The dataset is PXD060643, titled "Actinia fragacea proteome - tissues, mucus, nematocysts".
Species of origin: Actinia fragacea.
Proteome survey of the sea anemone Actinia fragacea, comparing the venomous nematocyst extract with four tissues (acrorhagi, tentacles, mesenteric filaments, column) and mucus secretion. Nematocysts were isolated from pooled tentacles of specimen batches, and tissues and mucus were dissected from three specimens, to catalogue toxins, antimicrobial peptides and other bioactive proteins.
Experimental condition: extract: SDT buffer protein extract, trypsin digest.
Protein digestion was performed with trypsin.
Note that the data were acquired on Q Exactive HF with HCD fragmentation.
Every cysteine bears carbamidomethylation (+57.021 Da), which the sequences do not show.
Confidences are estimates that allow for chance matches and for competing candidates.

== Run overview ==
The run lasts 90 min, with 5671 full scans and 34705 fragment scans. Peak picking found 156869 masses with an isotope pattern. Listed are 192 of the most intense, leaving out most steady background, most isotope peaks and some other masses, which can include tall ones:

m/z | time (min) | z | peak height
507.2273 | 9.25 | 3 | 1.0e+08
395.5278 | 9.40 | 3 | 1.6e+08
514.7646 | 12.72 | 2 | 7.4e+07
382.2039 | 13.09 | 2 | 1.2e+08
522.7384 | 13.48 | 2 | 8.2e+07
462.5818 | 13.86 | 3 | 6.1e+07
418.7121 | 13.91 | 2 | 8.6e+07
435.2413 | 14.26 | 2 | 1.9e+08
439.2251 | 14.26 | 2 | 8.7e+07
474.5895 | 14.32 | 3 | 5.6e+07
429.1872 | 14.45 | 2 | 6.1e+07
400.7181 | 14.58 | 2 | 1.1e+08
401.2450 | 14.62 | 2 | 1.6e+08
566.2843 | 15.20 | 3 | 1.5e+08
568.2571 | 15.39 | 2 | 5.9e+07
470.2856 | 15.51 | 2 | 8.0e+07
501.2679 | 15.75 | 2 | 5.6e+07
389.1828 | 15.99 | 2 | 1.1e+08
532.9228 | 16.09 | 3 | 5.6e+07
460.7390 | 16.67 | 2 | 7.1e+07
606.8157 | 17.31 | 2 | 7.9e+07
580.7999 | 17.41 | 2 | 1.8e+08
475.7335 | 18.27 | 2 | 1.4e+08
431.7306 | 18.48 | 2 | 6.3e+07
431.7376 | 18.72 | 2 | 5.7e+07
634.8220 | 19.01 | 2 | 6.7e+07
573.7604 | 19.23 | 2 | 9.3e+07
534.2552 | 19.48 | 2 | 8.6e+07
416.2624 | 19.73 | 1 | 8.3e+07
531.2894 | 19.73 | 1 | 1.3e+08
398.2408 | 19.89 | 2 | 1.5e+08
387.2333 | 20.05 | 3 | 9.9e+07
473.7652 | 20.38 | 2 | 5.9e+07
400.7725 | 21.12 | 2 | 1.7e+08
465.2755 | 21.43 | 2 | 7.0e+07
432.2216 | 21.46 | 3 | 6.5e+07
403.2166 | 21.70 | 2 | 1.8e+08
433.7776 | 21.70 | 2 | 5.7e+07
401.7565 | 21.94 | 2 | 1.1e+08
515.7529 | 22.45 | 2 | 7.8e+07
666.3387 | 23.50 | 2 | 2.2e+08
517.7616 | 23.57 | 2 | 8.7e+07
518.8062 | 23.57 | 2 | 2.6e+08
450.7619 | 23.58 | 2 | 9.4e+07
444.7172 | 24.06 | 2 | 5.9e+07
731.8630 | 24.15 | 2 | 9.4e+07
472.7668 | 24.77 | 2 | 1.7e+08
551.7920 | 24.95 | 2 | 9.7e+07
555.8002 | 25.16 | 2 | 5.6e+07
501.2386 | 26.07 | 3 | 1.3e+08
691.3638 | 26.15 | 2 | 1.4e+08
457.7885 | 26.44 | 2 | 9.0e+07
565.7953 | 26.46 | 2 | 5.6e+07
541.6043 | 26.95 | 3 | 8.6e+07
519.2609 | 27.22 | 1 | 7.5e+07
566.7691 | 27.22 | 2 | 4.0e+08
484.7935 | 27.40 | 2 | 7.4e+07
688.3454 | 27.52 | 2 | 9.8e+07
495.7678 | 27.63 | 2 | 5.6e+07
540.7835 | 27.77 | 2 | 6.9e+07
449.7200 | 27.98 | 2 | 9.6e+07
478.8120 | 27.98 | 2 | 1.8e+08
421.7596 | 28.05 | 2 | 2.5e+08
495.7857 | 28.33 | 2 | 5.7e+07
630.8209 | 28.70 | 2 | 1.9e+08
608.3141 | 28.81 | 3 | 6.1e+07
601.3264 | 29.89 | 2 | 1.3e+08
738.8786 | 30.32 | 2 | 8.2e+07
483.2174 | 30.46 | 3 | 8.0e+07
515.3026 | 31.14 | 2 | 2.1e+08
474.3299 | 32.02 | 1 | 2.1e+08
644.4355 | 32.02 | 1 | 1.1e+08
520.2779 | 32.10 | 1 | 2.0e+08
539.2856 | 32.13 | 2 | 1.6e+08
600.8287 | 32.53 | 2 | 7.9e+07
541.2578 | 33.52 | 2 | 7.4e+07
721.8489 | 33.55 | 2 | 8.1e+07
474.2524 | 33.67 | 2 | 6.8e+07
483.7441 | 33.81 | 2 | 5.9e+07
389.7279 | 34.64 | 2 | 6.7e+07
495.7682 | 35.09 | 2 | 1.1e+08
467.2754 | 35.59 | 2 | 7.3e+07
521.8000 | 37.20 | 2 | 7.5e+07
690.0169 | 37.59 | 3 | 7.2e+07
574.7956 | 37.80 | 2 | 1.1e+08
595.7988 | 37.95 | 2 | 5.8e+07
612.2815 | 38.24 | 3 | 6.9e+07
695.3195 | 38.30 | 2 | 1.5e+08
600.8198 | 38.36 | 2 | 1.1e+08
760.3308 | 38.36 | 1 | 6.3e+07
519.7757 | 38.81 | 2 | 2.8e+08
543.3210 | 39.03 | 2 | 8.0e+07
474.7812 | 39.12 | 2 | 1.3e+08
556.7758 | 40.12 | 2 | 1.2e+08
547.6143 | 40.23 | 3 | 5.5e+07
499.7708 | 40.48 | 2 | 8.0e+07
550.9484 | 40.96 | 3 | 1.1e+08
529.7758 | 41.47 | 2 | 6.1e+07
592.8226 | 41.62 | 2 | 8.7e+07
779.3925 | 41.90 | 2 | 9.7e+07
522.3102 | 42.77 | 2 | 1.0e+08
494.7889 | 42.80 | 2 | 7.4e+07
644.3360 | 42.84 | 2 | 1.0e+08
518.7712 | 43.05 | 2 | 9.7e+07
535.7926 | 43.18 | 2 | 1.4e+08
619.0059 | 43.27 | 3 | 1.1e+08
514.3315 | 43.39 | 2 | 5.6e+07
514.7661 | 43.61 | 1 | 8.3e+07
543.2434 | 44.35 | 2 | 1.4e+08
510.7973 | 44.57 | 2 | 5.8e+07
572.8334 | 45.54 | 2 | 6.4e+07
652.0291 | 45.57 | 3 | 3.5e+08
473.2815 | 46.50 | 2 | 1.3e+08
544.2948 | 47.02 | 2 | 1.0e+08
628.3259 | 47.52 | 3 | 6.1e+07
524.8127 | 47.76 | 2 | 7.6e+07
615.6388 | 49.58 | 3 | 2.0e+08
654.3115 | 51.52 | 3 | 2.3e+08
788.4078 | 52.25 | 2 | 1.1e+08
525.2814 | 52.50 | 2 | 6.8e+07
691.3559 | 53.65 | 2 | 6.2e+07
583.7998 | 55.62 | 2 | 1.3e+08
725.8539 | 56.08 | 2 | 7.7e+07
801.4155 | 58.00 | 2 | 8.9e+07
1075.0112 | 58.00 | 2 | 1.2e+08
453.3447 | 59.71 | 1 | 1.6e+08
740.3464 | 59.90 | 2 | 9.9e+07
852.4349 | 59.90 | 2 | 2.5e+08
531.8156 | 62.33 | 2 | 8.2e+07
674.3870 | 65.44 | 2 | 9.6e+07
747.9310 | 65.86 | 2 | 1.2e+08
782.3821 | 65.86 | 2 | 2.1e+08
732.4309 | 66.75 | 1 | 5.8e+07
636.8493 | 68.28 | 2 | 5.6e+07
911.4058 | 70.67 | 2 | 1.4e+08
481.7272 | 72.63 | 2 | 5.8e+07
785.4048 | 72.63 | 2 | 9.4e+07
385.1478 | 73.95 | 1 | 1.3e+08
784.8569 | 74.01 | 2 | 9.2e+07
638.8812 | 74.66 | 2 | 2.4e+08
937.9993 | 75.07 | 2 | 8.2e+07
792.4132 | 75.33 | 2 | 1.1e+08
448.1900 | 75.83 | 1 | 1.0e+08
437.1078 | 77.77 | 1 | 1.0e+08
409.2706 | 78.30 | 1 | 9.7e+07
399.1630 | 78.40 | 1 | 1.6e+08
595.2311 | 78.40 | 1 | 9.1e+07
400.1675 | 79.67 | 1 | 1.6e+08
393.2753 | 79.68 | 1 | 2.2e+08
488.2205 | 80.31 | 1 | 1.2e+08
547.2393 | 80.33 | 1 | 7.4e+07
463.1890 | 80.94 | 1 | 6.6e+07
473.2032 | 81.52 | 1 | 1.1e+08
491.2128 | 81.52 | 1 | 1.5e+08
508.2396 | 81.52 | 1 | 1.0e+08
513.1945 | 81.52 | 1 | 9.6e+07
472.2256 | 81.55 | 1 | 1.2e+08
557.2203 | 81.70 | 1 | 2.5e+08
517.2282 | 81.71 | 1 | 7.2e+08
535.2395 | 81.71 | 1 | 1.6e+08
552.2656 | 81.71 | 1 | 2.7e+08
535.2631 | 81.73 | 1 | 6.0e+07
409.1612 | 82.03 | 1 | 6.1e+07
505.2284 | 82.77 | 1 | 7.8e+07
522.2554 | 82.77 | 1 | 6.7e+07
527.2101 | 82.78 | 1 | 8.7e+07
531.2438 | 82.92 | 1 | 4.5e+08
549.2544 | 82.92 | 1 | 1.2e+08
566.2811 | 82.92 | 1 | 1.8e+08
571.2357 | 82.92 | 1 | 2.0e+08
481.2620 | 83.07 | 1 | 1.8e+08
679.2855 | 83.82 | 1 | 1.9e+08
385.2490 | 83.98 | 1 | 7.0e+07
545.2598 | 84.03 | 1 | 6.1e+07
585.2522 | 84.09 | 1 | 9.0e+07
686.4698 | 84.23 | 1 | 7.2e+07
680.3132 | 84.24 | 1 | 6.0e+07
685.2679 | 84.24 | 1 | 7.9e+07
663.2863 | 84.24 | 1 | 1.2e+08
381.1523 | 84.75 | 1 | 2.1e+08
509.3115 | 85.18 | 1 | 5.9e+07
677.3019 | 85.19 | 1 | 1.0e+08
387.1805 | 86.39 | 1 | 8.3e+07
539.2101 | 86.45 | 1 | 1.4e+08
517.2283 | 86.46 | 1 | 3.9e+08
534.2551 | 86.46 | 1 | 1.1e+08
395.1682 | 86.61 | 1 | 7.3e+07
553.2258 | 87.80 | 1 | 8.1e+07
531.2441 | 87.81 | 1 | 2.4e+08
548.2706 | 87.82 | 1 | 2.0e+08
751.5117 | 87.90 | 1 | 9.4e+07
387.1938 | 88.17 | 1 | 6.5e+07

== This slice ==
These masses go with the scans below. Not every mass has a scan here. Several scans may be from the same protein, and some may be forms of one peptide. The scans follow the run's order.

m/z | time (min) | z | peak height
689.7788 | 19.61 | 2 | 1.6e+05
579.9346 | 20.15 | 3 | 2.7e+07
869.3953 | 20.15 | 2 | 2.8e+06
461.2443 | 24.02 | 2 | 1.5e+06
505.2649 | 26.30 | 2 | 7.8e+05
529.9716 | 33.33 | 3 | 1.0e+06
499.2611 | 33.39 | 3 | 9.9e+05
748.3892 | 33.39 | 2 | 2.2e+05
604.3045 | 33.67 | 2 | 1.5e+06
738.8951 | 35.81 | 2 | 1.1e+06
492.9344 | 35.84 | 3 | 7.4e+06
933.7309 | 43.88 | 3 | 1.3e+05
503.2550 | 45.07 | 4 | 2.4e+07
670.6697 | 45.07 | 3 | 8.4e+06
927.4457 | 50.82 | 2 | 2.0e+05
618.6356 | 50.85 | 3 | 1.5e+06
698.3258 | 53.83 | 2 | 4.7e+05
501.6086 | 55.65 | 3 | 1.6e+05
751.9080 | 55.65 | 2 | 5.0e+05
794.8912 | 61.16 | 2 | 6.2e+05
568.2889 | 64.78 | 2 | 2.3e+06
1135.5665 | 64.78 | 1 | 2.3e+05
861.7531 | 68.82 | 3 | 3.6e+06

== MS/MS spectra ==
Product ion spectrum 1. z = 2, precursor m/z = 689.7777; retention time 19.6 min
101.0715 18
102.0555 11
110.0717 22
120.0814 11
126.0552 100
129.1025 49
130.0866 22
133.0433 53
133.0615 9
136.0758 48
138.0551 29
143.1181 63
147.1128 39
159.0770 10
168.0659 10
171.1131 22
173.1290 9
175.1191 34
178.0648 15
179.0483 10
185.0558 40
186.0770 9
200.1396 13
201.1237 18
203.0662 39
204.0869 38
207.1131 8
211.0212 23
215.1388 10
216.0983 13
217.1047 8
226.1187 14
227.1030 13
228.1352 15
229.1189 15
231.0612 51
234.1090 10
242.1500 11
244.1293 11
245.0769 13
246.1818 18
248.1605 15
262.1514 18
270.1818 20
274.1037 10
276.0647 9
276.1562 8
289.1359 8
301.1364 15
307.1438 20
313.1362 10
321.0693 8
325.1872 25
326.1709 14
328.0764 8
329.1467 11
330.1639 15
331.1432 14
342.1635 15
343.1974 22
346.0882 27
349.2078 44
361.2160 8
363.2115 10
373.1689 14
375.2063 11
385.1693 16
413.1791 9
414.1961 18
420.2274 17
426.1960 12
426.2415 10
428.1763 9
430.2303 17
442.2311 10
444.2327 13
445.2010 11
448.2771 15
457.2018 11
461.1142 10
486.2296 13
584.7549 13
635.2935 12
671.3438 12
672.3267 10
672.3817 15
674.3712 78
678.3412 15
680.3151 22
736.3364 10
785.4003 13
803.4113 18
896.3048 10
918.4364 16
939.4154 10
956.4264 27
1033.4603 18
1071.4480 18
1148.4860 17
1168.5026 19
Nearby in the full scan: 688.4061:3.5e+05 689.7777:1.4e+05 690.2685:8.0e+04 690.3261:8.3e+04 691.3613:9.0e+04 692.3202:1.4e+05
Hits: {"DDDDDEPEVTTK": "confident, 99%"}
Ions assigned:
m/z 102.0555: imm(E)
m/z 129.1025: y1-H2O
m/z 130.0866: y1-NH3
m/z 147.1128: y1
m/z 203.0662: a2
m/z 231.0612: b2
m/z 248.1605: y2
m/z 326.1709: int PEV
m/z 328.0764: b3-H2O
m/z 330.1639: int EVT
m/z 346.0882: b3
m/z 349.2078: y3
m/z 448.2771: y4
m/z 461.1142: b4
m/z 674.3712: y6
m/z 785.4003: y7-H2O
m/z 803.4113: y7
m/z 918.4364: y8
m/z 1033.4603: y9
m/z 1148.4860: y10

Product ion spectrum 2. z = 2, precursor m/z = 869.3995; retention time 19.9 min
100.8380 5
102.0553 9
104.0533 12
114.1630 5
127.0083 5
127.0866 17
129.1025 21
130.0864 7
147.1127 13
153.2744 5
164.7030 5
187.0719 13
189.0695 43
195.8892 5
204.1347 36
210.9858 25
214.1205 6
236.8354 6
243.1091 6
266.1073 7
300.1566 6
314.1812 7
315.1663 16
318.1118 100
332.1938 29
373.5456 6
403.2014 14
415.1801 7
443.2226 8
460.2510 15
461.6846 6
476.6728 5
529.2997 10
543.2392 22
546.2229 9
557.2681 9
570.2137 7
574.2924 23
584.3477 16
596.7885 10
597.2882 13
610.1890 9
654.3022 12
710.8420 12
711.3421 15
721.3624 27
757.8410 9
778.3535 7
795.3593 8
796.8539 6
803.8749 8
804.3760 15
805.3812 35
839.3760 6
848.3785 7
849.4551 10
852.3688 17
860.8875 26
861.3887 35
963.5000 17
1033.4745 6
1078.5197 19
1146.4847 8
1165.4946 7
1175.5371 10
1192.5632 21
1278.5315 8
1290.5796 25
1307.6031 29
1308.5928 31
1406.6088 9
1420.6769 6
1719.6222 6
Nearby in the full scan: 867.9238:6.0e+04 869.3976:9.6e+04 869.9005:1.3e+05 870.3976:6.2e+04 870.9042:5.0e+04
Hits: {"MGEIDNDNKFNQQGK": "confident, 99%"}
Ions assigned:
m/z 102.0553: imm(E)
m/z 104.0533: imm(M)
m/z 129.1025: y1-H2O
m/z 130.0864: y1-NH3
m/z 147.1127: y1
m/z 187.0719: int GE
m/z 189.0695: b2
m/z 204.1347: y2
m/z 243.1091: int NQ
m/z 300.1566: int GEI
m/z 314.1812: y3-H2O
m/z 315.1663: y3-NH3
m/z 318.1118: b3
m/z 332.1938: y3
m/z 415.1801: int GEID
m/z 443.2226: y4-NH3
m/z 460.2510: y4
m/z 546.2229: b5
m/z 557.2681: y5-NH3
m/z 574.2924: y5
m/z 596.7885: y10²⁺
m/z 597.2882: y10²⁺ 13C
m/z 654.3022: y11²⁺
m/z 710.8420: y12²⁺
m/z 711.3421: y12²⁺ 13C
m/z 721.3624: y6
m/z 795.3593: y14-NH3²⁺
m/z 803.8749: y14²⁺
m/z 849.4551: y7
m/z 860.8875: precursor-NH3²⁺
m/z 861.3887: precursor-NH3²⁺ 13C
m/z 963.5000: y8
m/z 1078.5197: y9
m/z 1146.4847: b10-H2O
m/z 1175.5371: y10-NH3
m/z 1192.5632: y10
m/z 1278.5315: b11
m/z 1290.5796: y11-NH3
m/z 1307.6031: y11
m/z 1406.6088: b12
m/z 1420.6769: y12

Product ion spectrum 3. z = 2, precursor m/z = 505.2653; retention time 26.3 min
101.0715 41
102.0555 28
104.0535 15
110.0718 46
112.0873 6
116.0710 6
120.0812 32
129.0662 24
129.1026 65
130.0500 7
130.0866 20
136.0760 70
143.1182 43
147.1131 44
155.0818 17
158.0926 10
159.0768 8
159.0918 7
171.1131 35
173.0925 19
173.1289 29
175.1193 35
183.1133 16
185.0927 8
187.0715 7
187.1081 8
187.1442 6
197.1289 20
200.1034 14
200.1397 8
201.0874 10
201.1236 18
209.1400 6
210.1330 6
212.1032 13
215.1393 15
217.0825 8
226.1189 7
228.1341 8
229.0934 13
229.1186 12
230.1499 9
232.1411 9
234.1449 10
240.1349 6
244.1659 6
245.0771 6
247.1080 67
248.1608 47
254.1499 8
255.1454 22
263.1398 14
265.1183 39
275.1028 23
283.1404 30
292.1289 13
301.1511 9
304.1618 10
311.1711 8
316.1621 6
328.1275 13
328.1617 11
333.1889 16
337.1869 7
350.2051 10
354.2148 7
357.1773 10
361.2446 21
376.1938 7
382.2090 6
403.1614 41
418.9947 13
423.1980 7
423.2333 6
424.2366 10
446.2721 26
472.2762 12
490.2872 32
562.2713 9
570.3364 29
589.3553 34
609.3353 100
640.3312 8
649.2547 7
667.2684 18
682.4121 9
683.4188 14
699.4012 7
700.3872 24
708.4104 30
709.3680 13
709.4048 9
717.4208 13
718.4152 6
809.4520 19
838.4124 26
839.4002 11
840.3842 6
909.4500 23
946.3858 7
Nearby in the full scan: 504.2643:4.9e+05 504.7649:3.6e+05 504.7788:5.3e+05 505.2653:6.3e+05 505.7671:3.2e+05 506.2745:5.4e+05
Hits: {"EYQVEITK": "confident, 99%"}
Ions assigned:
m/z 101.0715: imm(Q)
m/z 102.0555: a1
m/z 129.1026: y1-H2O
m/z 130.0866: y1-NH3
m/z 136.0760: imm(Y)
m/z 147.1131: y1
m/z 230.1499: y2-H2O
m/z 248.1608: y2
m/z 265.1183: a2
m/z 275.1028: b2-H2O
m/z 350.2051: y6-H2O²⁺
m/z 357.1773: int QVE
m/z 361.2446: y3
m/z 403.1614: b3-H2O
m/z 472.2762: y4-H2O
m/z 490.2872: y4
m/z 589.3553: y5
m/z 699.4012: y6-H2O
m/z 700.3872: y6-NH3
m/z 717.4208: y6

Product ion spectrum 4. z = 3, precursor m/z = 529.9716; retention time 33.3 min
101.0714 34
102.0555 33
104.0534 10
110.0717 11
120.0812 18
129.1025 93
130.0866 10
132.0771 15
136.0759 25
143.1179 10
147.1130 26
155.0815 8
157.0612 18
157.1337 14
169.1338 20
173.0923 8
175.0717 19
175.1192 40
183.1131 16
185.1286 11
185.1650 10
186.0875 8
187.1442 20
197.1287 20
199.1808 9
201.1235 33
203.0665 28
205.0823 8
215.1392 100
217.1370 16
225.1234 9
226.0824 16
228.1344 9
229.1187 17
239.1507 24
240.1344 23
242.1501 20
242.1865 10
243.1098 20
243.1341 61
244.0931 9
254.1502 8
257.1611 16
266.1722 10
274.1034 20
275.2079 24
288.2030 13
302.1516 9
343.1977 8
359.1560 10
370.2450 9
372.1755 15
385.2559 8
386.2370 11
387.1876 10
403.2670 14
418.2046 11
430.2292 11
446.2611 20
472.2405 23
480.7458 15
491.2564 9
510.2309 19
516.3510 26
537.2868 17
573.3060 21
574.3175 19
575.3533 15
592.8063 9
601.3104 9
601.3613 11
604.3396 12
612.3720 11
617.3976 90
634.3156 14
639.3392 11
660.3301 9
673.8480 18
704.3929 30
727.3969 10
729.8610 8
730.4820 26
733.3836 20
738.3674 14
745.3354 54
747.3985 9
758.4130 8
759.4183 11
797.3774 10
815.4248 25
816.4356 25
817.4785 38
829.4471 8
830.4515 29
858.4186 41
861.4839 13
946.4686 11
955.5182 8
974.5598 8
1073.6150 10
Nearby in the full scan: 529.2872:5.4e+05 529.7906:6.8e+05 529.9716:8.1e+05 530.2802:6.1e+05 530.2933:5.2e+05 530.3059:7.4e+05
Hits: {"SDALKDDIITLQKK": "confident, 99%"}
Ions assigned:
m/z 101.0714: imm(Q)
m/z 129.1025: y1-H2O
m/z 130.0866: y1-NH3
m/z 147.1130: y1
m/z 175.0717: a2
m/z 203.0665: b2
m/z 274.1034: b3
m/z 275.2079: y2
m/z 343.1977: int TLQ
m/z 359.1560: int KDD
m/z 370.2450: int LQK
m/z 385.2559: y3-H2O
m/z 386.2370: y3-NH3
m/z 387.1876: b4
m/z 403.2670: y3
m/z 472.2405: int LKDD
m/z 516.3510: y4
m/z 601.3613: y10²⁺
m/z 617.3976: y5
m/z 730.4820: y6
m/z 745.3354: b7
m/z 858.4186: b8
m/z 1073.6150: y9

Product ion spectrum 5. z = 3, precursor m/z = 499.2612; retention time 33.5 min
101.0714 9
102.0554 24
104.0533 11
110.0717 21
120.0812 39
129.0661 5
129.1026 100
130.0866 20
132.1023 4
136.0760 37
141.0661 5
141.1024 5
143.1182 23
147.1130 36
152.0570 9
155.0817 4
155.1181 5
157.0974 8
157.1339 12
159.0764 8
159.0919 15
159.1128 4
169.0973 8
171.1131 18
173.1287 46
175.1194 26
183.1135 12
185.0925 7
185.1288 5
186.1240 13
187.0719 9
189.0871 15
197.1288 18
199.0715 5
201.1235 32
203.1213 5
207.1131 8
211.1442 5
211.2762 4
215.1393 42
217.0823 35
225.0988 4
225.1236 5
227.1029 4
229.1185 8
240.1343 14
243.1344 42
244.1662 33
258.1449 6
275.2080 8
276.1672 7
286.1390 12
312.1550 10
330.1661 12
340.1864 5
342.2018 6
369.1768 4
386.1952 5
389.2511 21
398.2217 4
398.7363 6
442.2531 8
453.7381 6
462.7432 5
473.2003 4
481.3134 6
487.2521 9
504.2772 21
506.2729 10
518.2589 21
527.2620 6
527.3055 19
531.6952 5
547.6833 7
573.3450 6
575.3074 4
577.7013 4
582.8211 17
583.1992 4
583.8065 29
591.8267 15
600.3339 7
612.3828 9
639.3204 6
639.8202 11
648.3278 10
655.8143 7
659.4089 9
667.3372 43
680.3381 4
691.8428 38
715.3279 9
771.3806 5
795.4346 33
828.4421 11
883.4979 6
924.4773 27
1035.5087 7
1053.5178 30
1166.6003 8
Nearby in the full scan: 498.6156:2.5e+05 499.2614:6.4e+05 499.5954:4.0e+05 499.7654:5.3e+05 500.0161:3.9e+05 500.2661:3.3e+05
Hits: {"LSEIEEKYDLTR": "confident, 99%"}
Ions assigned:
m/z 102.0554: imm(E)
m/z 136.0760: imm(Y)
m/z 173.1287: a2
m/z 175.1194: y1
m/z 183.1135: b2-H2O
m/z 186.1240: y3-H2O²⁺
m/z 201.1235: b2
m/z 276.1672: y2
m/z 312.1550: b3-H2O
m/z 330.1661: b3
m/z 389.2511: y3
m/z 398.2217: y6²⁺
m/z 453.7381: y7-H2O²⁺
m/z 462.7432: y7²⁺
m/z 487.2521: y4-NH3
m/z 504.2772: y4
m/z 518.2589: y8-H2O²⁺
m/z 527.2620: y8²⁺
m/z 583.8065: y9²⁺
m/z 639.3204: y10-H2O²⁺
m/z 639.8202: y10-NH3²⁺
m/z 648.3278: y10²⁺
m/z 667.3372: y5
m/z 691.8428: y11²⁺
m/z 795.4346: y6
m/z 924.4773: y7
m/z 1035.5087: y8-H2O
m/z 1053.5178: y8
m/z 1166.6003: y9

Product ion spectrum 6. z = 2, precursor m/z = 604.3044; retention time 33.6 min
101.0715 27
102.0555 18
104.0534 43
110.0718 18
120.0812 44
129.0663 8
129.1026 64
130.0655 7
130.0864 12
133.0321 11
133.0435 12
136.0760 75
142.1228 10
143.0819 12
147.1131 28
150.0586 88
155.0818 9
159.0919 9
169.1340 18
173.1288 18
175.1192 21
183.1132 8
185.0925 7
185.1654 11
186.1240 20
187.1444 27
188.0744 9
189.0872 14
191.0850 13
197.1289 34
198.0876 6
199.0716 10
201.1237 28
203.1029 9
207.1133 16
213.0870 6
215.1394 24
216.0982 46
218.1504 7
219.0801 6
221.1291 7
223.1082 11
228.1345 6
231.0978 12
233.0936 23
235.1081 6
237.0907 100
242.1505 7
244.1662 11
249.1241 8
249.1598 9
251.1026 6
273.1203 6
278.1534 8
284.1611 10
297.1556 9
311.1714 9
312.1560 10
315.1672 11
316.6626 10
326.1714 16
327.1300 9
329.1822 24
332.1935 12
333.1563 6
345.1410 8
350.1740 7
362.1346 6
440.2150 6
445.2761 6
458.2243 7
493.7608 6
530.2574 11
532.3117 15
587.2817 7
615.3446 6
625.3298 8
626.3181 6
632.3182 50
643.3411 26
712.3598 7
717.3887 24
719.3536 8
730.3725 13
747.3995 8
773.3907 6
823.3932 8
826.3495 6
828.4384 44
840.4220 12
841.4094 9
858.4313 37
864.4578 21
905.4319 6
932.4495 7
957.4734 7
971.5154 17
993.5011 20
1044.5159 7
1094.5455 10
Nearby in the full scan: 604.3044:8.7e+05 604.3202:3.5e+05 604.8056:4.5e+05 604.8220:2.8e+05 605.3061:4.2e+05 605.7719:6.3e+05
Hits: {"GKESQLSQISM": "confident, 99%"}
Ions assigned:
m/z 101.0715: imm(Q)
m/z 102.0555: imm(E)
m/z 104.0534: imm(M)
m/z 150.0586: y1
m/z 186.1240: b2
m/z 219.0801: y2-H2O
m/z 237.0907: y2
m/z 297.1556: b3-H2O
m/z 311.1714: int SQL-H2O
m/z 315.1672: b3
m/z 327.1300: int ESQ-H2O
m/z 329.1822: int SQL
m/z 345.1410: int ESQ
m/z 350.1740: y3
m/z 458.2243: int ESQL
m/z 530.2574: b5
m/z 615.3446: a6
m/z 625.3298: b6-H2O
m/z 626.3181: b6-NH3
m/z 643.3411: b6
m/z 712.3598: b7-H2O
m/z 730.3725: b7
m/z 840.4220: b8-H2O
m/z 841.4094: b8-NH3
m/z 858.4313: b8
m/z 971.5154: b9

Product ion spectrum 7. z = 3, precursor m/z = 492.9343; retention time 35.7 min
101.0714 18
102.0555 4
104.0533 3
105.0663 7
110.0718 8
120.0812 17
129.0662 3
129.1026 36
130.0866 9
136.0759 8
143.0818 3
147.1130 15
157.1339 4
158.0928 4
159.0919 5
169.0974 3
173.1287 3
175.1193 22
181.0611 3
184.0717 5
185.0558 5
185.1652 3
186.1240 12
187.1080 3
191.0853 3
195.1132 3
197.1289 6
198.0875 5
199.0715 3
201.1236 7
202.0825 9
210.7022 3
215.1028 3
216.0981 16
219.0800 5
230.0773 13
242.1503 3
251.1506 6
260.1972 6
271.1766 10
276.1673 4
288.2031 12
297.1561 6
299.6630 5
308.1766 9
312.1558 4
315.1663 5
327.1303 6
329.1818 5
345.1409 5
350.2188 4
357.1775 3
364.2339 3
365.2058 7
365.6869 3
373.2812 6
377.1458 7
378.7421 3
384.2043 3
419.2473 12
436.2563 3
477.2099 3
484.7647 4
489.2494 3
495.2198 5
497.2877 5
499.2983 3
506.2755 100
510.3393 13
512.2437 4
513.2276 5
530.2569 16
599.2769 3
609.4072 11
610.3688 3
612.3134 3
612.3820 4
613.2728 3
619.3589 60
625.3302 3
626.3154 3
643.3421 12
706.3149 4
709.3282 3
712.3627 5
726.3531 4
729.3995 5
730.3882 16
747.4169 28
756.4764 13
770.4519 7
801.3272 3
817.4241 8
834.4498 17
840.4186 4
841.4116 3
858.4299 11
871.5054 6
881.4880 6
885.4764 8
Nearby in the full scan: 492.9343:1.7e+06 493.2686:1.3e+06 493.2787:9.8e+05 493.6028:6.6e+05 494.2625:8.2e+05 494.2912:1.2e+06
Against scan 6, the neutral mass is about 269.19 Da heavier. The peaks in common include that scan's b2, b3, b5, b6 and b8. Shifted by that mass: scan 6's y1 to 419.2473 (y3 here), y2 to 506.2755 (y4 here), y3 to 619.3589 (y5 here).
Hits: {"GKESQLSQISMLR": "confident, 99%"}
Ions assigned:
m/z 101.0714: imm(Q)
m/z 102.0555: imm(E)
m/z 104.0533: imm(M)
m/z 158.0928: y1-NH3
m/z 169.0974: b2-NH3
m/z 173.1287: int LS-CO
m/z 175.1193: y1
m/z 186.1240: b2
m/z 191.0853: int SM-CO
m/z 198.0875: int SQ-H2O
m/z 201.1236: int LS
m/z 216.0981: int SQ
m/z 219.0800: int SM
m/z 242.1503: int QL
m/z 271.1766: y2-NH3
m/z 288.2031: y2
m/z 297.1561: b3-H2O
m/z 315.1663: b3
m/z 327.1303: int ESQ-H2O
m/z 329.1818: int SQL
m/z 345.1409: int ESQ
m/z 357.1775: b7-NH3²⁺
m/z 365.2058: y6-H2O²⁺
m/z 365.6869: b7²⁺
m/z 419.2473: y3
m/z 489.2494: y4-NH3
m/z 506.2755: y4
m/z 512.2437: b5-H2O
m/z 513.2276: b5-NH3
m/z 530.2569: b5
m/z 619.3589: y5
m/z 625.3302: b6-H2O
m/z 626.3154: b6-NH3
m/z 643.3421: b6
m/z 712.3627: b7-H2O
m/z 730.3882: y6-NH3
m/z 747.4169: y6
m/z 817.4241: y7-NH3
m/z 834.4498: y7
m/z 840.4186: b8-H2O
m/z 841.4116: b8-NH3
m/z 858.4299: b8

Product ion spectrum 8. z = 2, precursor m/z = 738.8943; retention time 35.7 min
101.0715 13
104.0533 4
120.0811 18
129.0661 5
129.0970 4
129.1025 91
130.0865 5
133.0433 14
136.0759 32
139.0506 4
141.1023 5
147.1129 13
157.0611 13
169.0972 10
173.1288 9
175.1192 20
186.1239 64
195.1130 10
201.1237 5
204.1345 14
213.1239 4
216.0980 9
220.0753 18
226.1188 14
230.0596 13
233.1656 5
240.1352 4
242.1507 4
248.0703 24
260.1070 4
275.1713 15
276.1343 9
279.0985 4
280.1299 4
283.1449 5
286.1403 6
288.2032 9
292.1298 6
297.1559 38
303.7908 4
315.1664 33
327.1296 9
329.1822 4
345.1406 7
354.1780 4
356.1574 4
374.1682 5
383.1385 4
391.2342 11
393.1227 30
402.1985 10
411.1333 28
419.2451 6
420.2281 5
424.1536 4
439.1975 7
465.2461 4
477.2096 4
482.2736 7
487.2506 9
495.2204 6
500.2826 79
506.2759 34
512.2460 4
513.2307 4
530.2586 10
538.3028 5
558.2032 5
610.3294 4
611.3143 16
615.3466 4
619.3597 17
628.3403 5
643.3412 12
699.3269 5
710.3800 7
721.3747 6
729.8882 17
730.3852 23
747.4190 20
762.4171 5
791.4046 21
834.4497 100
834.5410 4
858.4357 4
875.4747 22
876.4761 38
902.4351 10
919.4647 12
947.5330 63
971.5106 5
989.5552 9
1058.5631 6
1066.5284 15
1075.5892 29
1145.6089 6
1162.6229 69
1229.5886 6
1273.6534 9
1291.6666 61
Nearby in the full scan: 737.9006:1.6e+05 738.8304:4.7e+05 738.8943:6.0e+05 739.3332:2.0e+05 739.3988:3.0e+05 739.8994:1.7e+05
Same neutral mass as scan 7, in a different charge state and at about the same time. Shared peaks include scan 7's b8, y1, y2, y3, y4, y5, y6 and y7.
Hits: {"GKESQLSQISMLR": "confident, 99%"}
Ions assigned:
m/z 101.0715: imm(Q)
m/z 104.0533: imm(M)
m/z 169.0972: b2-NH3
m/z 173.1288: int LS-CO
m/z 175.1192: y1
m/z 186.1239: b2
m/z 201.1237: int LS
m/z 216.0980: int SQ
m/z 242.1507: int QL
m/z 288.2032: y2
m/z 297.1559: b3-H2O
m/z 315.1664: b3
m/z 327.1296: int ESQ-H2O
m/z 329.1822: int SQL
m/z 345.1406: int ESQ
m/z 402.1985: b4
m/z 419.2451: y3
m/z 506.2759: y4
m/z 512.2460: b5-H2O
m/z 513.2307: b5-NH3
m/z 530.2586: b5
m/z 538.3028: y9²⁺
m/z 615.3466: a6
m/z 619.3597: y5
m/z 643.3412: b6
m/z 710.3800: y12²⁺
m/z 729.8882: precursor-H2O²⁺
m/z 730.3852: precursor-H2O²⁺ 13C
m/z 747.4190: y6
m/z 834.4497: y7
m/z 858.4357: b8
m/z 947.5330: y8
m/z 971.5106: b9
m/z 1075.5892: y9
m/z 1145.6089: y10-NH3
m/z 1162.6229: y10
m/z 1273.6534: y11-H2O
m/z 1291.6666: y11
Probably mixed in: CSYFQYQPQAGK/2 at m/z 738.83, with y1 147.1129, y2 204.1345, b2 248.0703, y3 275.1713, b3 411.1333, y5 500.2826, b4 558.2032, y6 628.3403, y7 791.4046, y8 919.4647, y9 1066.5284, y10 1229.5886

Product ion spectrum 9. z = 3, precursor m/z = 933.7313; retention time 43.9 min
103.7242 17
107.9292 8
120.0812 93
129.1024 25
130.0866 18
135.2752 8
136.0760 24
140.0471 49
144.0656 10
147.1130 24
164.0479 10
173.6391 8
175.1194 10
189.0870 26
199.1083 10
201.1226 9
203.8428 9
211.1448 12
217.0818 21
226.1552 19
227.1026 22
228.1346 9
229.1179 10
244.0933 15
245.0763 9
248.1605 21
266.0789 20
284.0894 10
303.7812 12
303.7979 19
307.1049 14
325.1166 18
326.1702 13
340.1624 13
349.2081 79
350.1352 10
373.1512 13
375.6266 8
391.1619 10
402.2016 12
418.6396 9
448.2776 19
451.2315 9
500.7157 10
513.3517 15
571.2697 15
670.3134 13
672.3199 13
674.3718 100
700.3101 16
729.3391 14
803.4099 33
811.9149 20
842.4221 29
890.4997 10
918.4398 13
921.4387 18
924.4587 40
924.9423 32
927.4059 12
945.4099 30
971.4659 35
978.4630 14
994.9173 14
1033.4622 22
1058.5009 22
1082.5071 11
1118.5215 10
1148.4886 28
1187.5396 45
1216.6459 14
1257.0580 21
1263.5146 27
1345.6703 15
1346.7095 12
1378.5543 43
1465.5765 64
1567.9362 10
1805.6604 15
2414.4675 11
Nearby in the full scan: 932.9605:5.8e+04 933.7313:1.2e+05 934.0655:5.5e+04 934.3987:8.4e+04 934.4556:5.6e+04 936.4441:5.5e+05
Against scan 1, the neutral mass is about 1420.63 Da heavier. Shared peaks include that scan's y2, y3, y4, y6, y7, y8, y9 and y10.
Hits: {"DTPKEESTGLEFSDDDDDEPEVTTK": "confident, 99%"}
Ions assigned:
m/z 120.0812: imm(F)
m/z 129.1024: y1-H2O
m/z 130.0866: y1-NH3
m/z 147.1130: y1
m/z 189.0870: a2
m/z 199.1083: int TP
m/z 201.1226: int VT
m/z 217.0818: b2
m/z 226.1552: int PK
m/z 227.1026: int EP
m/z 229.1179: int EV
m/z 245.0763: int DE
m/z 248.1605: y2
m/z 326.1702: int PEV
m/z 349.2081: y3
m/z 350.1352: int FSD
m/z 448.2776: y4
m/z 571.2697: b5
m/z 672.3199: a6
m/z 674.3718: y6
m/z 700.3101: b6
m/z 803.4099: y7
m/z 918.4398: y8
m/z 927.4059: b9-H2O
m/z 945.4099: b9
m/z 1033.4622: y9
m/z 1058.5009: b10
m/z 1148.4886: y10
m/z 1187.5396: b11
m/z 1263.5146: y11
m/z 1378.5543: y12
m/z 1465.5765: y13

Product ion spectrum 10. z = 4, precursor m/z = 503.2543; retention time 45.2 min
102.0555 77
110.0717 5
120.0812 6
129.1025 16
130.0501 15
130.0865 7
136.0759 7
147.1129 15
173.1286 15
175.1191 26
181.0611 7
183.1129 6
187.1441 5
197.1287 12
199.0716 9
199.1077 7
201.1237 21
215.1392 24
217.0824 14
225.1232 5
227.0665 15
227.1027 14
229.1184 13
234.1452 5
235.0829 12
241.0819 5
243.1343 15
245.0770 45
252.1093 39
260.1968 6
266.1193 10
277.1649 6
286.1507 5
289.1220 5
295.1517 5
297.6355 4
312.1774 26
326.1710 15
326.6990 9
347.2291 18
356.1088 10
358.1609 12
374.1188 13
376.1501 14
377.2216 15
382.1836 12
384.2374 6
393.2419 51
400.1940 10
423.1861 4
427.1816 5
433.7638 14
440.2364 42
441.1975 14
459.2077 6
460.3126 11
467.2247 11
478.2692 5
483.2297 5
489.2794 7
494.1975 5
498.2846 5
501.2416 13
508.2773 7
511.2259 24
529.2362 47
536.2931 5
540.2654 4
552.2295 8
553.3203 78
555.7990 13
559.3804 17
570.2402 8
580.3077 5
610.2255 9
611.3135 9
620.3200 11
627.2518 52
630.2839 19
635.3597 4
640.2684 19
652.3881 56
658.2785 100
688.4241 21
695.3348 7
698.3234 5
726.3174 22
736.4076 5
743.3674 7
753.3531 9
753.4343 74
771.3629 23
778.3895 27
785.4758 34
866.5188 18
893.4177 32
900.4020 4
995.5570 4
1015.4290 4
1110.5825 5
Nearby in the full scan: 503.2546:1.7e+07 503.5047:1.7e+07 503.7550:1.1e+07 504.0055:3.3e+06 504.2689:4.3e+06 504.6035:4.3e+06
Hits: {"ERNEELEDELTVLQHR": "confident, 99%"}
Ions assigned:
m/z 102.0555: a1
m/z 110.0717: imm(H)
m/z 173.1286: int TV-CO
m/z 175.1191: y1
m/z 183.1129: int TV-H2O
m/z 187.1441: int LT-CO
m/z 197.1287: int LT-H2O
m/z 201.1237: int TV
m/z 215.1392: int LT
m/z 217.0824: int ED-CO
m/z 225.1232: int EL-H2O
m/z 227.0665: int ED-H2O
m/z 243.1343: int EL
m/z 245.0770: int ED
m/z 277.1649: y4²⁺
m/z 286.1507: b2
m/z 295.1517: y2-NH3
m/z 312.1774: y2
m/z 326.6990: y5²⁺
m/z 356.1088: int EDE-H2O
m/z 358.1609: int LED
m/z 374.1188: int EDE
m/z 377.2216: y6²⁺
m/z 382.1836: b3-H2O
m/z 400.1940: b3
m/z 433.7638: y7²⁺
m/z 440.2364: y3
m/z 459.2077: int DELT
m/z 489.2794: y8-H2O²⁺
m/z 498.2846: y8²⁺
m/z 501.2416: a4
m/z 511.2259: b4-H2O
m/z 529.2362: b4
m/z 536.2931: y4-NH3
m/z 553.3203: y4
m/z 555.7990: y9²⁺
m/z 611.3135: y10-H2O²⁺
m/z 620.3200: y10²⁺
m/z 630.2839: a5
m/z 635.3597: y5-NH3
m/z 640.2684: b5-H2O
m/z 652.3881: y5
m/z 658.2785: b5
m/z 736.4076: y6-NH3
m/z 743.3674: a6
m/z 753.3531: b6-H2O
m/z 753.4343: y6
m/z 771.3629: b6
m/z 866.5188: y7
m/z 900.4020: b7
m/z 995.5570: y8
m/z 1015.4290: b8
m/z 1110.5825: y9

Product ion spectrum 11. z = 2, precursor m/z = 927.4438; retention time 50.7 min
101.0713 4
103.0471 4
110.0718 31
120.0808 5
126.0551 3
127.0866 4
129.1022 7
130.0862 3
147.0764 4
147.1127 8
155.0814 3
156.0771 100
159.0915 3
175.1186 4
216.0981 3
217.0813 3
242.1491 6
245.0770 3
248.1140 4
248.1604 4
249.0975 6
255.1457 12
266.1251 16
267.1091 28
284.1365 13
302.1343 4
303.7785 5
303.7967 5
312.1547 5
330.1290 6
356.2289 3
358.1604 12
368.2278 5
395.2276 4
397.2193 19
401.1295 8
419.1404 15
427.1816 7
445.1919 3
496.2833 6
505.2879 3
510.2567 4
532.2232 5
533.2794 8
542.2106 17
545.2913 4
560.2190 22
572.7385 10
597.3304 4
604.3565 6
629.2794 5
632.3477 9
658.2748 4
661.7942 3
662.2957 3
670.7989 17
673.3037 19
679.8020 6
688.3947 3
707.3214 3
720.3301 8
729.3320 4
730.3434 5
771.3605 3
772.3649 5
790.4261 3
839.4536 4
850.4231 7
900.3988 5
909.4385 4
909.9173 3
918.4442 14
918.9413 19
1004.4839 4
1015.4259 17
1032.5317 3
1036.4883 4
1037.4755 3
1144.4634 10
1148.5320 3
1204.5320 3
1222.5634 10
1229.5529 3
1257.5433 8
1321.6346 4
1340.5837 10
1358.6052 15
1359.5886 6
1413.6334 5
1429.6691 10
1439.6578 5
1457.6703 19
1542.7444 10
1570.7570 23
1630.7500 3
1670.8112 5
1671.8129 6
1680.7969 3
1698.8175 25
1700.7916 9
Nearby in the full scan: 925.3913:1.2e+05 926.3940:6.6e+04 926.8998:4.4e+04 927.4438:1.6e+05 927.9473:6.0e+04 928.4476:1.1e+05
Against scan 10, the neutral mass is about 156.12 Da lighter. Recurring here: that scan's b5, b6, b7 and b8. Moved by the same mass: that scan's y5 to 496.2833 (y4 here), y6 to 597.3304 (y5 here), y8 to 839.4536 (y7 here).
Hits: {"ERNEELEDELTVLQH": "confident, 98%"}
Ions assigned:
m/z 101.0713: imm(Q)
m/z 110.0718: imm(H)
m/z 156.0771: y1
m/z 217.0813: int ED-CO
m/z 242.1491: int LQ
m/z 245.0770: int ED
m/z 266.1251: y2-H2O
m/z 267.1091: y2-NH3
m/z 284.1365: y2
m/z 358.1604: int LED
m/z 397.2193: y3
m/z 496.2833: y4
m/z 572.7385: b9²⁺
m/z 597.3304: y5
m/z 629.2794: b10²⁺
m/z 658.2748: b5
m/z 670.7989: b11-H2O²⁺
m/z 679.8020: b11²⁺
m/z 720.3301: b12-H2O²⁺
m/z 729.3320: b12²⁺
m/z 771.3605: b6
m/z 839.4536: y7
m/z 900.3988: b7
m/z 918.4442: precursor-H2O²⁺
m/z 918.9413: precursor-NH3²⁺
m/z 1015.4259: b8
m/z 1144.4634: b9
m/z 1229.5529: a10
m/z 1257.5433: b10
m/z 1340.5837: b11-H2O
m/z 1358.6052: b11
m/z 1429.6691: a12
m/z 1439.6578: b12-H2O
m/z 1457.6703: b12
m/z 1570.7570: b13
m/z 1670.8112: a14
m/z 1671.8129: a14 13C
m/z 1680.7969: b14-H2O
m/z 1698.8175: b14

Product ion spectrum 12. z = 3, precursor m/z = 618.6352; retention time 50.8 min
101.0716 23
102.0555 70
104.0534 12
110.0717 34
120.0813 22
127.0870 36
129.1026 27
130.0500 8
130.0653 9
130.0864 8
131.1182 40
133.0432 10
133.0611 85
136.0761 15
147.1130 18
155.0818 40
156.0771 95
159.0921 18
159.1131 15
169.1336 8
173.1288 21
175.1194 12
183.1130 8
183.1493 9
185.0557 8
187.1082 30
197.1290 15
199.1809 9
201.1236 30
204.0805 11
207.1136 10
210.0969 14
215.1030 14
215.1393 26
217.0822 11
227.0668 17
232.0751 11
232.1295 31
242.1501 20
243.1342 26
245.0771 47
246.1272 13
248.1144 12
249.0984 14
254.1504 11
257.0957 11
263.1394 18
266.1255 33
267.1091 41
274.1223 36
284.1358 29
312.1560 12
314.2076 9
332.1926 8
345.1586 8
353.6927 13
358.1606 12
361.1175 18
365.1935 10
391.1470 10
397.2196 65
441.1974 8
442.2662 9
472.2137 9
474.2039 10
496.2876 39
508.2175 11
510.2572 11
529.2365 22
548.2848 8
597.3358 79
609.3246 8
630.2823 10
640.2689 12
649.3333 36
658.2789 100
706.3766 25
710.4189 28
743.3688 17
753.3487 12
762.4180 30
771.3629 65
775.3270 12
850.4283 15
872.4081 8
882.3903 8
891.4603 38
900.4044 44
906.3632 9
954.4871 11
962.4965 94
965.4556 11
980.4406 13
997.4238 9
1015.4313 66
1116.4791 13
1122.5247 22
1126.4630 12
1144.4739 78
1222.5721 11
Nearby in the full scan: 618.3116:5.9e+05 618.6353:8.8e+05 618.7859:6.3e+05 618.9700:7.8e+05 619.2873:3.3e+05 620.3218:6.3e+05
The same neutral mass as scan 11, at another charge and at about the same time. The peaks in common include that scan's b7, b8, b9, y1, y2, y3, y4 and y5.
Hits: {"ERNEELEDELTVLQH": "confident, 99%"}
Ions assigned:
m/z 101.0716: imm(Q)
m/z 102.0555: a1
m/z 110.0717: imm(H)
m/z 156.0771: y1
m/z 266.1255: y2-H2O
m/z 267.1091: y2-NH3
m/z 284.1358: y2
m/z 314.2076: int LTV
m/z 358.1606: int LED
m/z 397.2196: y3
m/z 442.2662: int TVLQ
m/z 496.2876: y4
m/z 508.2175: b8²⁺
m/z 529.2365: b4
m/z 597.3358: y5
m/z 630.2823: a5
m/z 640.2689: b5-H2O
m/z 658.2789: b5
m/z 710.4189: y6
m/z 743.3688: a6
m/z 753.3487: b6-H2O
m/z 771.3629: b6
m/z 872.4081: a7
m/z 882.3903: b7-H2O
m/z 900.4044: b7
m/z 954.4871: y8
m/z 997.4238: b8-H2O
m/z 1015.4313: b8
m/z 1116.4791: a9
m/z 1126.4630: b9-H2O
m/z 1144.4739: b9

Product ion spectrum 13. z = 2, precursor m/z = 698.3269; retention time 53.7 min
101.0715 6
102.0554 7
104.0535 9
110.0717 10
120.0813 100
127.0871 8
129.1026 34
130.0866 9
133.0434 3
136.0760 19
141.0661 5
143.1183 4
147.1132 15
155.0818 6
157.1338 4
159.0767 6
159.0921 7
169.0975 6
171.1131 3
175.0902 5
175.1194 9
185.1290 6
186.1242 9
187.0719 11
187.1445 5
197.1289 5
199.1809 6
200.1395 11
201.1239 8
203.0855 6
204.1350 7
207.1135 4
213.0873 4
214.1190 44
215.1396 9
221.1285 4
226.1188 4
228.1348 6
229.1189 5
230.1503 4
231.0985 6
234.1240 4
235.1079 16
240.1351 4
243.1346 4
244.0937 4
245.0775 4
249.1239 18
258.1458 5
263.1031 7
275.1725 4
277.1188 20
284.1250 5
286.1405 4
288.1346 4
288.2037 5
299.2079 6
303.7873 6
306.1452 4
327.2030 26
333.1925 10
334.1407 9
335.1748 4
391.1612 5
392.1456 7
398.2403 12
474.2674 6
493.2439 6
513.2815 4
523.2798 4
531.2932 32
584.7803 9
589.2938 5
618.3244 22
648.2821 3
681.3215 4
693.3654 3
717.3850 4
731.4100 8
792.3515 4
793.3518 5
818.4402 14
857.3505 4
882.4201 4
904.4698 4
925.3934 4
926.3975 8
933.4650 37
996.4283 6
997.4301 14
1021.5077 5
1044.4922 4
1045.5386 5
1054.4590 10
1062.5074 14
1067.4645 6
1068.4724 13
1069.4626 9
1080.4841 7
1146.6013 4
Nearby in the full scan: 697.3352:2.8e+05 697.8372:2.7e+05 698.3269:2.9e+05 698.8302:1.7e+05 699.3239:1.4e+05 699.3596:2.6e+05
Hits: {"ADFEDSLSPTWK": "confident, 99%"}
Ions assigned:
m/z 102.0554: imm(E)
m/z 120.0813: imm(F)
m/z 129.1026: y1-H2O
m/z 130.0866: y1-NH3
m/z 147.1132: y1
m/z 159.0767: a2
m/z 159.0921: imm(W)
m/z 187.0719: b2
m/z 286.1405: int SPT
m/z 306.1452: a3
m/z 333.1925: y2
m/z 334.1407: b3
m/z 392.1456: int DFE
m/z 513.2815: y4-H2O
m/z 531.2932: y4
m/z 618.3244: y5
m/z 731.4100: y6
m/z 818.4402: y7
m/z 933.4650: y8
m/z 1044.4922: y9-H2O
m/z 1062.5074: y9

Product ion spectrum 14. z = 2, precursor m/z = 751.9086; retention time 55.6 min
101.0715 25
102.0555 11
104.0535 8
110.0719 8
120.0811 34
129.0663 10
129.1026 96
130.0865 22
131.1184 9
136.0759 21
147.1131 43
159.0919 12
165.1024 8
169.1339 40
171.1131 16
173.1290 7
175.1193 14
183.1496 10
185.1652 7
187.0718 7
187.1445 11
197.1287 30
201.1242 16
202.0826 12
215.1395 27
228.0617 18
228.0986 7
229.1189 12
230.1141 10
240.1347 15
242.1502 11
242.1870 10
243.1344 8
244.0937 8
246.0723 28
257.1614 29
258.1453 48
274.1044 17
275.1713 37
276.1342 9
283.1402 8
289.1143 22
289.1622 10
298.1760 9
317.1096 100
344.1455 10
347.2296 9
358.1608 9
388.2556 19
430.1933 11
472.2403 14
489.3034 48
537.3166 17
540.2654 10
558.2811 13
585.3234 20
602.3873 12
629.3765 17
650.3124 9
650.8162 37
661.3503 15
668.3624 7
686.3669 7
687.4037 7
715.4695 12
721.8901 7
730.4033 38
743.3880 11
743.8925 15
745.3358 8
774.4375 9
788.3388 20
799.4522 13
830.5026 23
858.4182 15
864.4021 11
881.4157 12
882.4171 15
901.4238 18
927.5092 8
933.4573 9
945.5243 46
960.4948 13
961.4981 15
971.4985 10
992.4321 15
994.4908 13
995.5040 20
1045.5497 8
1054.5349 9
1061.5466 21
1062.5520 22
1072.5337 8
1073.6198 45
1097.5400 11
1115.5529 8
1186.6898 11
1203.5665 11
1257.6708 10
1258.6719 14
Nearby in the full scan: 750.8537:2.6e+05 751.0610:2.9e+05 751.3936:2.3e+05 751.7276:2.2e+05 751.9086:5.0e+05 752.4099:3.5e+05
Hits: {"(carb)-SDALKDDIITLQK": "fairly confident, 90%"}
Ions assigned:
m/z 101.0715: imm(Q)
m/z 129.1026: y1-H2O
m/z 130.0865: y1-NH3
m/z 147.1131: y1
m/z 228.0617: b2-H2O
m/z 246.0723: b2
m/z 257.1614: y2-H2O
m/z 258.1453: y2-NH3
m/z 275.1713: y2
m/z 289.1143: a3
m/z 317.1096: b3
m/z 344.1455: int DDI
m/z 388.2556: y3
m/z 430.1933: b4
m/z 472.2403: int LKDD
m/z 489.3034: y4
m/z 537.3166: y9²⁺
m/z 558.2811: b5
m/z 602.3873: y5
m/z 629.3765: y11²⁺
m/z 715.4695: y6
m/z 743.3880: precursor-NH3²⁺
m/z 743.8925: precursor-NH3²⁺ 13C
m/z 788.3388: b7
m/z 830.5026: y7
m/z 901.4238: b8
m/z 927.5092: y8-H2O
m/z 945.5243: y8
m/z 1073.6198: y9
m/z 1097.5400: b10-H2O
m/z 1115.5529: b10
m/z 1186.6898: y10

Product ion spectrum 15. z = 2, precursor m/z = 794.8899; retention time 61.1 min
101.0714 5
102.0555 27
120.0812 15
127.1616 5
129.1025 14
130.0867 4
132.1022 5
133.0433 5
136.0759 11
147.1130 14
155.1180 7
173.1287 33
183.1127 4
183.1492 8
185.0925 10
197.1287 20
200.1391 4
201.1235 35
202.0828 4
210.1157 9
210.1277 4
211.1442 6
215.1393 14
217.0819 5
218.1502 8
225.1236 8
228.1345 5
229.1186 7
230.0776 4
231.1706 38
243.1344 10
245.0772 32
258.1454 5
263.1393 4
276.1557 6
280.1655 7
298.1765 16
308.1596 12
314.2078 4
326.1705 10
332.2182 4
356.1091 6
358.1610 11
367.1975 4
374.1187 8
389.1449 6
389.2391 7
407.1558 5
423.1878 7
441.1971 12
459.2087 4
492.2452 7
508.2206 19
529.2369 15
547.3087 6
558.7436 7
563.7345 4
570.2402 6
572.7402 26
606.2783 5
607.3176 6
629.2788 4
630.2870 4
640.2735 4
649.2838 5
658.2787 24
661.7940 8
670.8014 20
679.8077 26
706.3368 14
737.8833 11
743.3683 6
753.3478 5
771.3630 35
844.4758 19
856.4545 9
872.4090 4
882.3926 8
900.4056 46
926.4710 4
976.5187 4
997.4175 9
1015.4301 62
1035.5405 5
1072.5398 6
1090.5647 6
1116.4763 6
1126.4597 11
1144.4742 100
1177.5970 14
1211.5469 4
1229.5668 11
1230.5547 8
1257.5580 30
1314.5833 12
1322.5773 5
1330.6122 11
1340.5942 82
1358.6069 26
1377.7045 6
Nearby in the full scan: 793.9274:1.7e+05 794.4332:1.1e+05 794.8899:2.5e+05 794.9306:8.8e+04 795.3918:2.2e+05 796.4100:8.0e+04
Against scan 11, the neutral mass is about 265.11 Da lighter. Recurring here: that scan's b7, b8, b9, b9²⁺, b10, b10²⁺, b11 and b11²⁺. Moved by the same mass: that scan's y4 to 231.1706 (y2 here), y5 to 332.2182 (y3 here).
Hits: {"ERNEELEDELTVL": "confident, 99%"}
Ions assigned:
m/z 102.0555: a1
m/z 132.1022: y1
m/z 173.1287: int TV-CO
m/z 183.1127: int TV-H2O
m/z 197.1287: int LT-H2O
m/z 201.1235: int TV
m/z 215.1393: int LT
m/z 217.0819: int ED-CO
m/z 225.1236: int EL-H2O
m/z 231.1706: y2
m/z 243.1344: int EL
m/z 245.0772: int ED
m/z 314.2078: y3-H2O
m/z 332.2182: y3
m/z 356.1091: int EDE-H2O
m/z 358.1610: int LED
m/z 374.1187: int EDE
m/z 459.2087: int DELT
m/z 508.2206: b8²⁺
m/z 529.2369: b4
m/z 563.7345: b9-H2O²⁺
m/z 572.7402: b9²⁺
m/z 629.2788: b10²⁺
m/z 630.2870: a5
m/z 640.2735: b5-H2O
m/z 658.2787: b5
m/z 670.8014: b11-H2O²⁺
m/z 679.8077: b11²⁺
m/z 743.3683: a6
m/z 753.3478: b6-H2O
m/z 771.3630: b6
m/z 872.4090: a7
m/z 882.3926: b7-H2O
m/z 900.4056: b7
m/z 997.4175: b8-H2O
m/z 1015.4301: b8
m/z 1116.4763: a9
m/z 1126.4597: b9-H2O
m/z 1144.4742: b9
m/z 1229.5668: a10
m/z 1257.5580: b10
m/z 1330.6122: a11
m/z 1340.5942: b11-H2O
m/z 1358.6069: b11

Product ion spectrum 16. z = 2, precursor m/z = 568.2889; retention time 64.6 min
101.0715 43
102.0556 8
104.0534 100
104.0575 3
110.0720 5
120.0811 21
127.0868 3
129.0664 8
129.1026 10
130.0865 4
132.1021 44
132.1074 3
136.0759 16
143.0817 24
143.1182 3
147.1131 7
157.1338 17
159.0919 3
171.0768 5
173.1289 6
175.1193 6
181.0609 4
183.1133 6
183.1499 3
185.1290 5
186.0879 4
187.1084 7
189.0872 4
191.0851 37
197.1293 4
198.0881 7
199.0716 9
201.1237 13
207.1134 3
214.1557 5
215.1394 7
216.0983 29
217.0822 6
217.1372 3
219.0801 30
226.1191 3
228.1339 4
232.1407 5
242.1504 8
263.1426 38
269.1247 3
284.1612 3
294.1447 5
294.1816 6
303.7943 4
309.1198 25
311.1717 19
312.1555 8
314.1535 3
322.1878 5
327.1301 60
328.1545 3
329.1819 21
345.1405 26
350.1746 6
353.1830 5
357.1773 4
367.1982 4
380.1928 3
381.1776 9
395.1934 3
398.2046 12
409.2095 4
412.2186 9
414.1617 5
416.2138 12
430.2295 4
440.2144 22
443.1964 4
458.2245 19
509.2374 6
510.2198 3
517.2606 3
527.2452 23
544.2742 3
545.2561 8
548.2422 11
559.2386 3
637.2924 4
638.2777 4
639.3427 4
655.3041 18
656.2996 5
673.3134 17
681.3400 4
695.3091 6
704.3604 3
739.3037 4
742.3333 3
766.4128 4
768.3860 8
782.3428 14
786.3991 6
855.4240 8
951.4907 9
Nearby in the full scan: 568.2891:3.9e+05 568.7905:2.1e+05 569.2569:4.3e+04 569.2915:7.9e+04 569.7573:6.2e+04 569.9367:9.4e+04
Hits: {"ESQLSQISML": "confident, 99%"}
Ions assigned:
m/z 101.0715: imm(Q)
m/z 102.0556: a1
m/z 104.0534: imm(M)
m/z 132.1021: y1
m/z 173.1289: int LS-CO
m/z 183.1133: int LS-H2O
m/z 189.0872: a2
m/z 191.0851: int SM-CO
m/z 198.0881: int SQ-H2O
m/z 199.0716: b2-H2O
m/z 201.1237: int LS
m/z 214.1557: int QL-CO
m/z 216.0983: int SQ
m/z 217.0822: b2
m/z 219.0801: int SM
m/z 242.1504: int QL
m/z 263.1426: y2
m/z 311.1717: int SQL-H2O
m/z 327.1301: b3-H2O
m/z 329.1819: int SQL
m/z 345.1405: b3
m/z 350.1746: y3
m/z 416.2138: int SQLS
m/z 430.2295: a4
m/z 440.2144: b4-H2O
m/z 458.2245: b4
m/z 517.2606: a5
m/z 527.2452: b5-H2O
m/z 545.2561: b5
m/z 655.3041: b6-H2O
m/z 673.3134: b6
m/z 768.3860: b7-H2O
m/z 786.3991: b7
m/z 855.4240: b8-H2O

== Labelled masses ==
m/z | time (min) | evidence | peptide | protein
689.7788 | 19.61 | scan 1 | DDDDDEPEVTTK | Major antigen-like (A0A6P8ILG1)
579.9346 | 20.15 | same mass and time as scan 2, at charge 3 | MGEIDNDNKFNQQGK | Major antigen-like (A0A6P8ILG1)
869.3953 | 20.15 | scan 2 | MGEIDNDNKFNQQGK | Major antigen-like (A0A6P8ILG1)
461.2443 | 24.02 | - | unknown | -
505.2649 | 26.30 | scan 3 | EYQVEITK | Major antigen-like (A0A6P8ILG1)
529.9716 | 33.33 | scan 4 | SDALKDDIITLQKK | Major antigen-like (A0A6P8ILG1)
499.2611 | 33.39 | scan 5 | LSEIEEKYDLTR | Major antigen-like (A0A6P8ILG1)
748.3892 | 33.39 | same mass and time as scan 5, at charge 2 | LSEIEEKYDLTR | Major antigen-like (A0A6P8ILG1)
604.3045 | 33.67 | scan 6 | GKESQLSQISM | Major antigen-like (A0A6P8ILG1)
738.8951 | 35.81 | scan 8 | GKESQLSQISMLR | Major antigen-like (A0A6P8ILG1)
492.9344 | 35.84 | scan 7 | GKESQLSQISMLR | Major antigen-like (A0A6P8ILG1)
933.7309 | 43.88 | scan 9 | DTPKEESTGLEFSDDDDDEPEVTTK | Major antigen-like (A0A6P8ILG1)
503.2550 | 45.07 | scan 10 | ERNEELEDELTVLQHR | Major antigen-like (A0A6P8ILG1)
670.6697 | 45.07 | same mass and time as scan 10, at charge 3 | ERNEELEDELTVLQHR | Major antigen-like (A0A6P8ILG1)
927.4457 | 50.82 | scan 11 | ERNEELEDELTVLQH | Major antigen-like (A0A6P8ILG1)
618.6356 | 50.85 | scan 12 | ERNEELEDELTVLQH | Major antigen-like (A0A6P8ILG1)
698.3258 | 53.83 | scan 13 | ADFEDSLSPTWK | Malate synthase (A0A6P8J861)
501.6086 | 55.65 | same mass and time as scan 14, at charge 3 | (carb)-SDALKDDIITLQK | Major antigen-like (A0A6P8ILG1)
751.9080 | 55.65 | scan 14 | (carb)-SDALKDDIITLQK | Major antigen-like (A0A6P8ILG1)
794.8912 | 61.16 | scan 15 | ERNEELEDELTVL | Major antigen-like (A0A6P8ILG1)
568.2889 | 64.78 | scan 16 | ESQLSQISML | Major antigen-like (A0A6P8ILG1)
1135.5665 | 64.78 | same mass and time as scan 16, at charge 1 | ESQLSQISML | Major antigen-like (A0A6P8ILG1)
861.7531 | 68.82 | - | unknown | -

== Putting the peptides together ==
- Scans 1, 2, 3, 4, 5, 6, 7, 8, 9, 10, 11, 12, 14, 15 and 16: 13 peptides of Major antigen-like (LOC116302485, A0A6P8ILG1, Actinia tenebrosa). These scans cover residues 2597-2653, 2655-2662, 2680-2692 and 2799-2823 of its 2835 residues.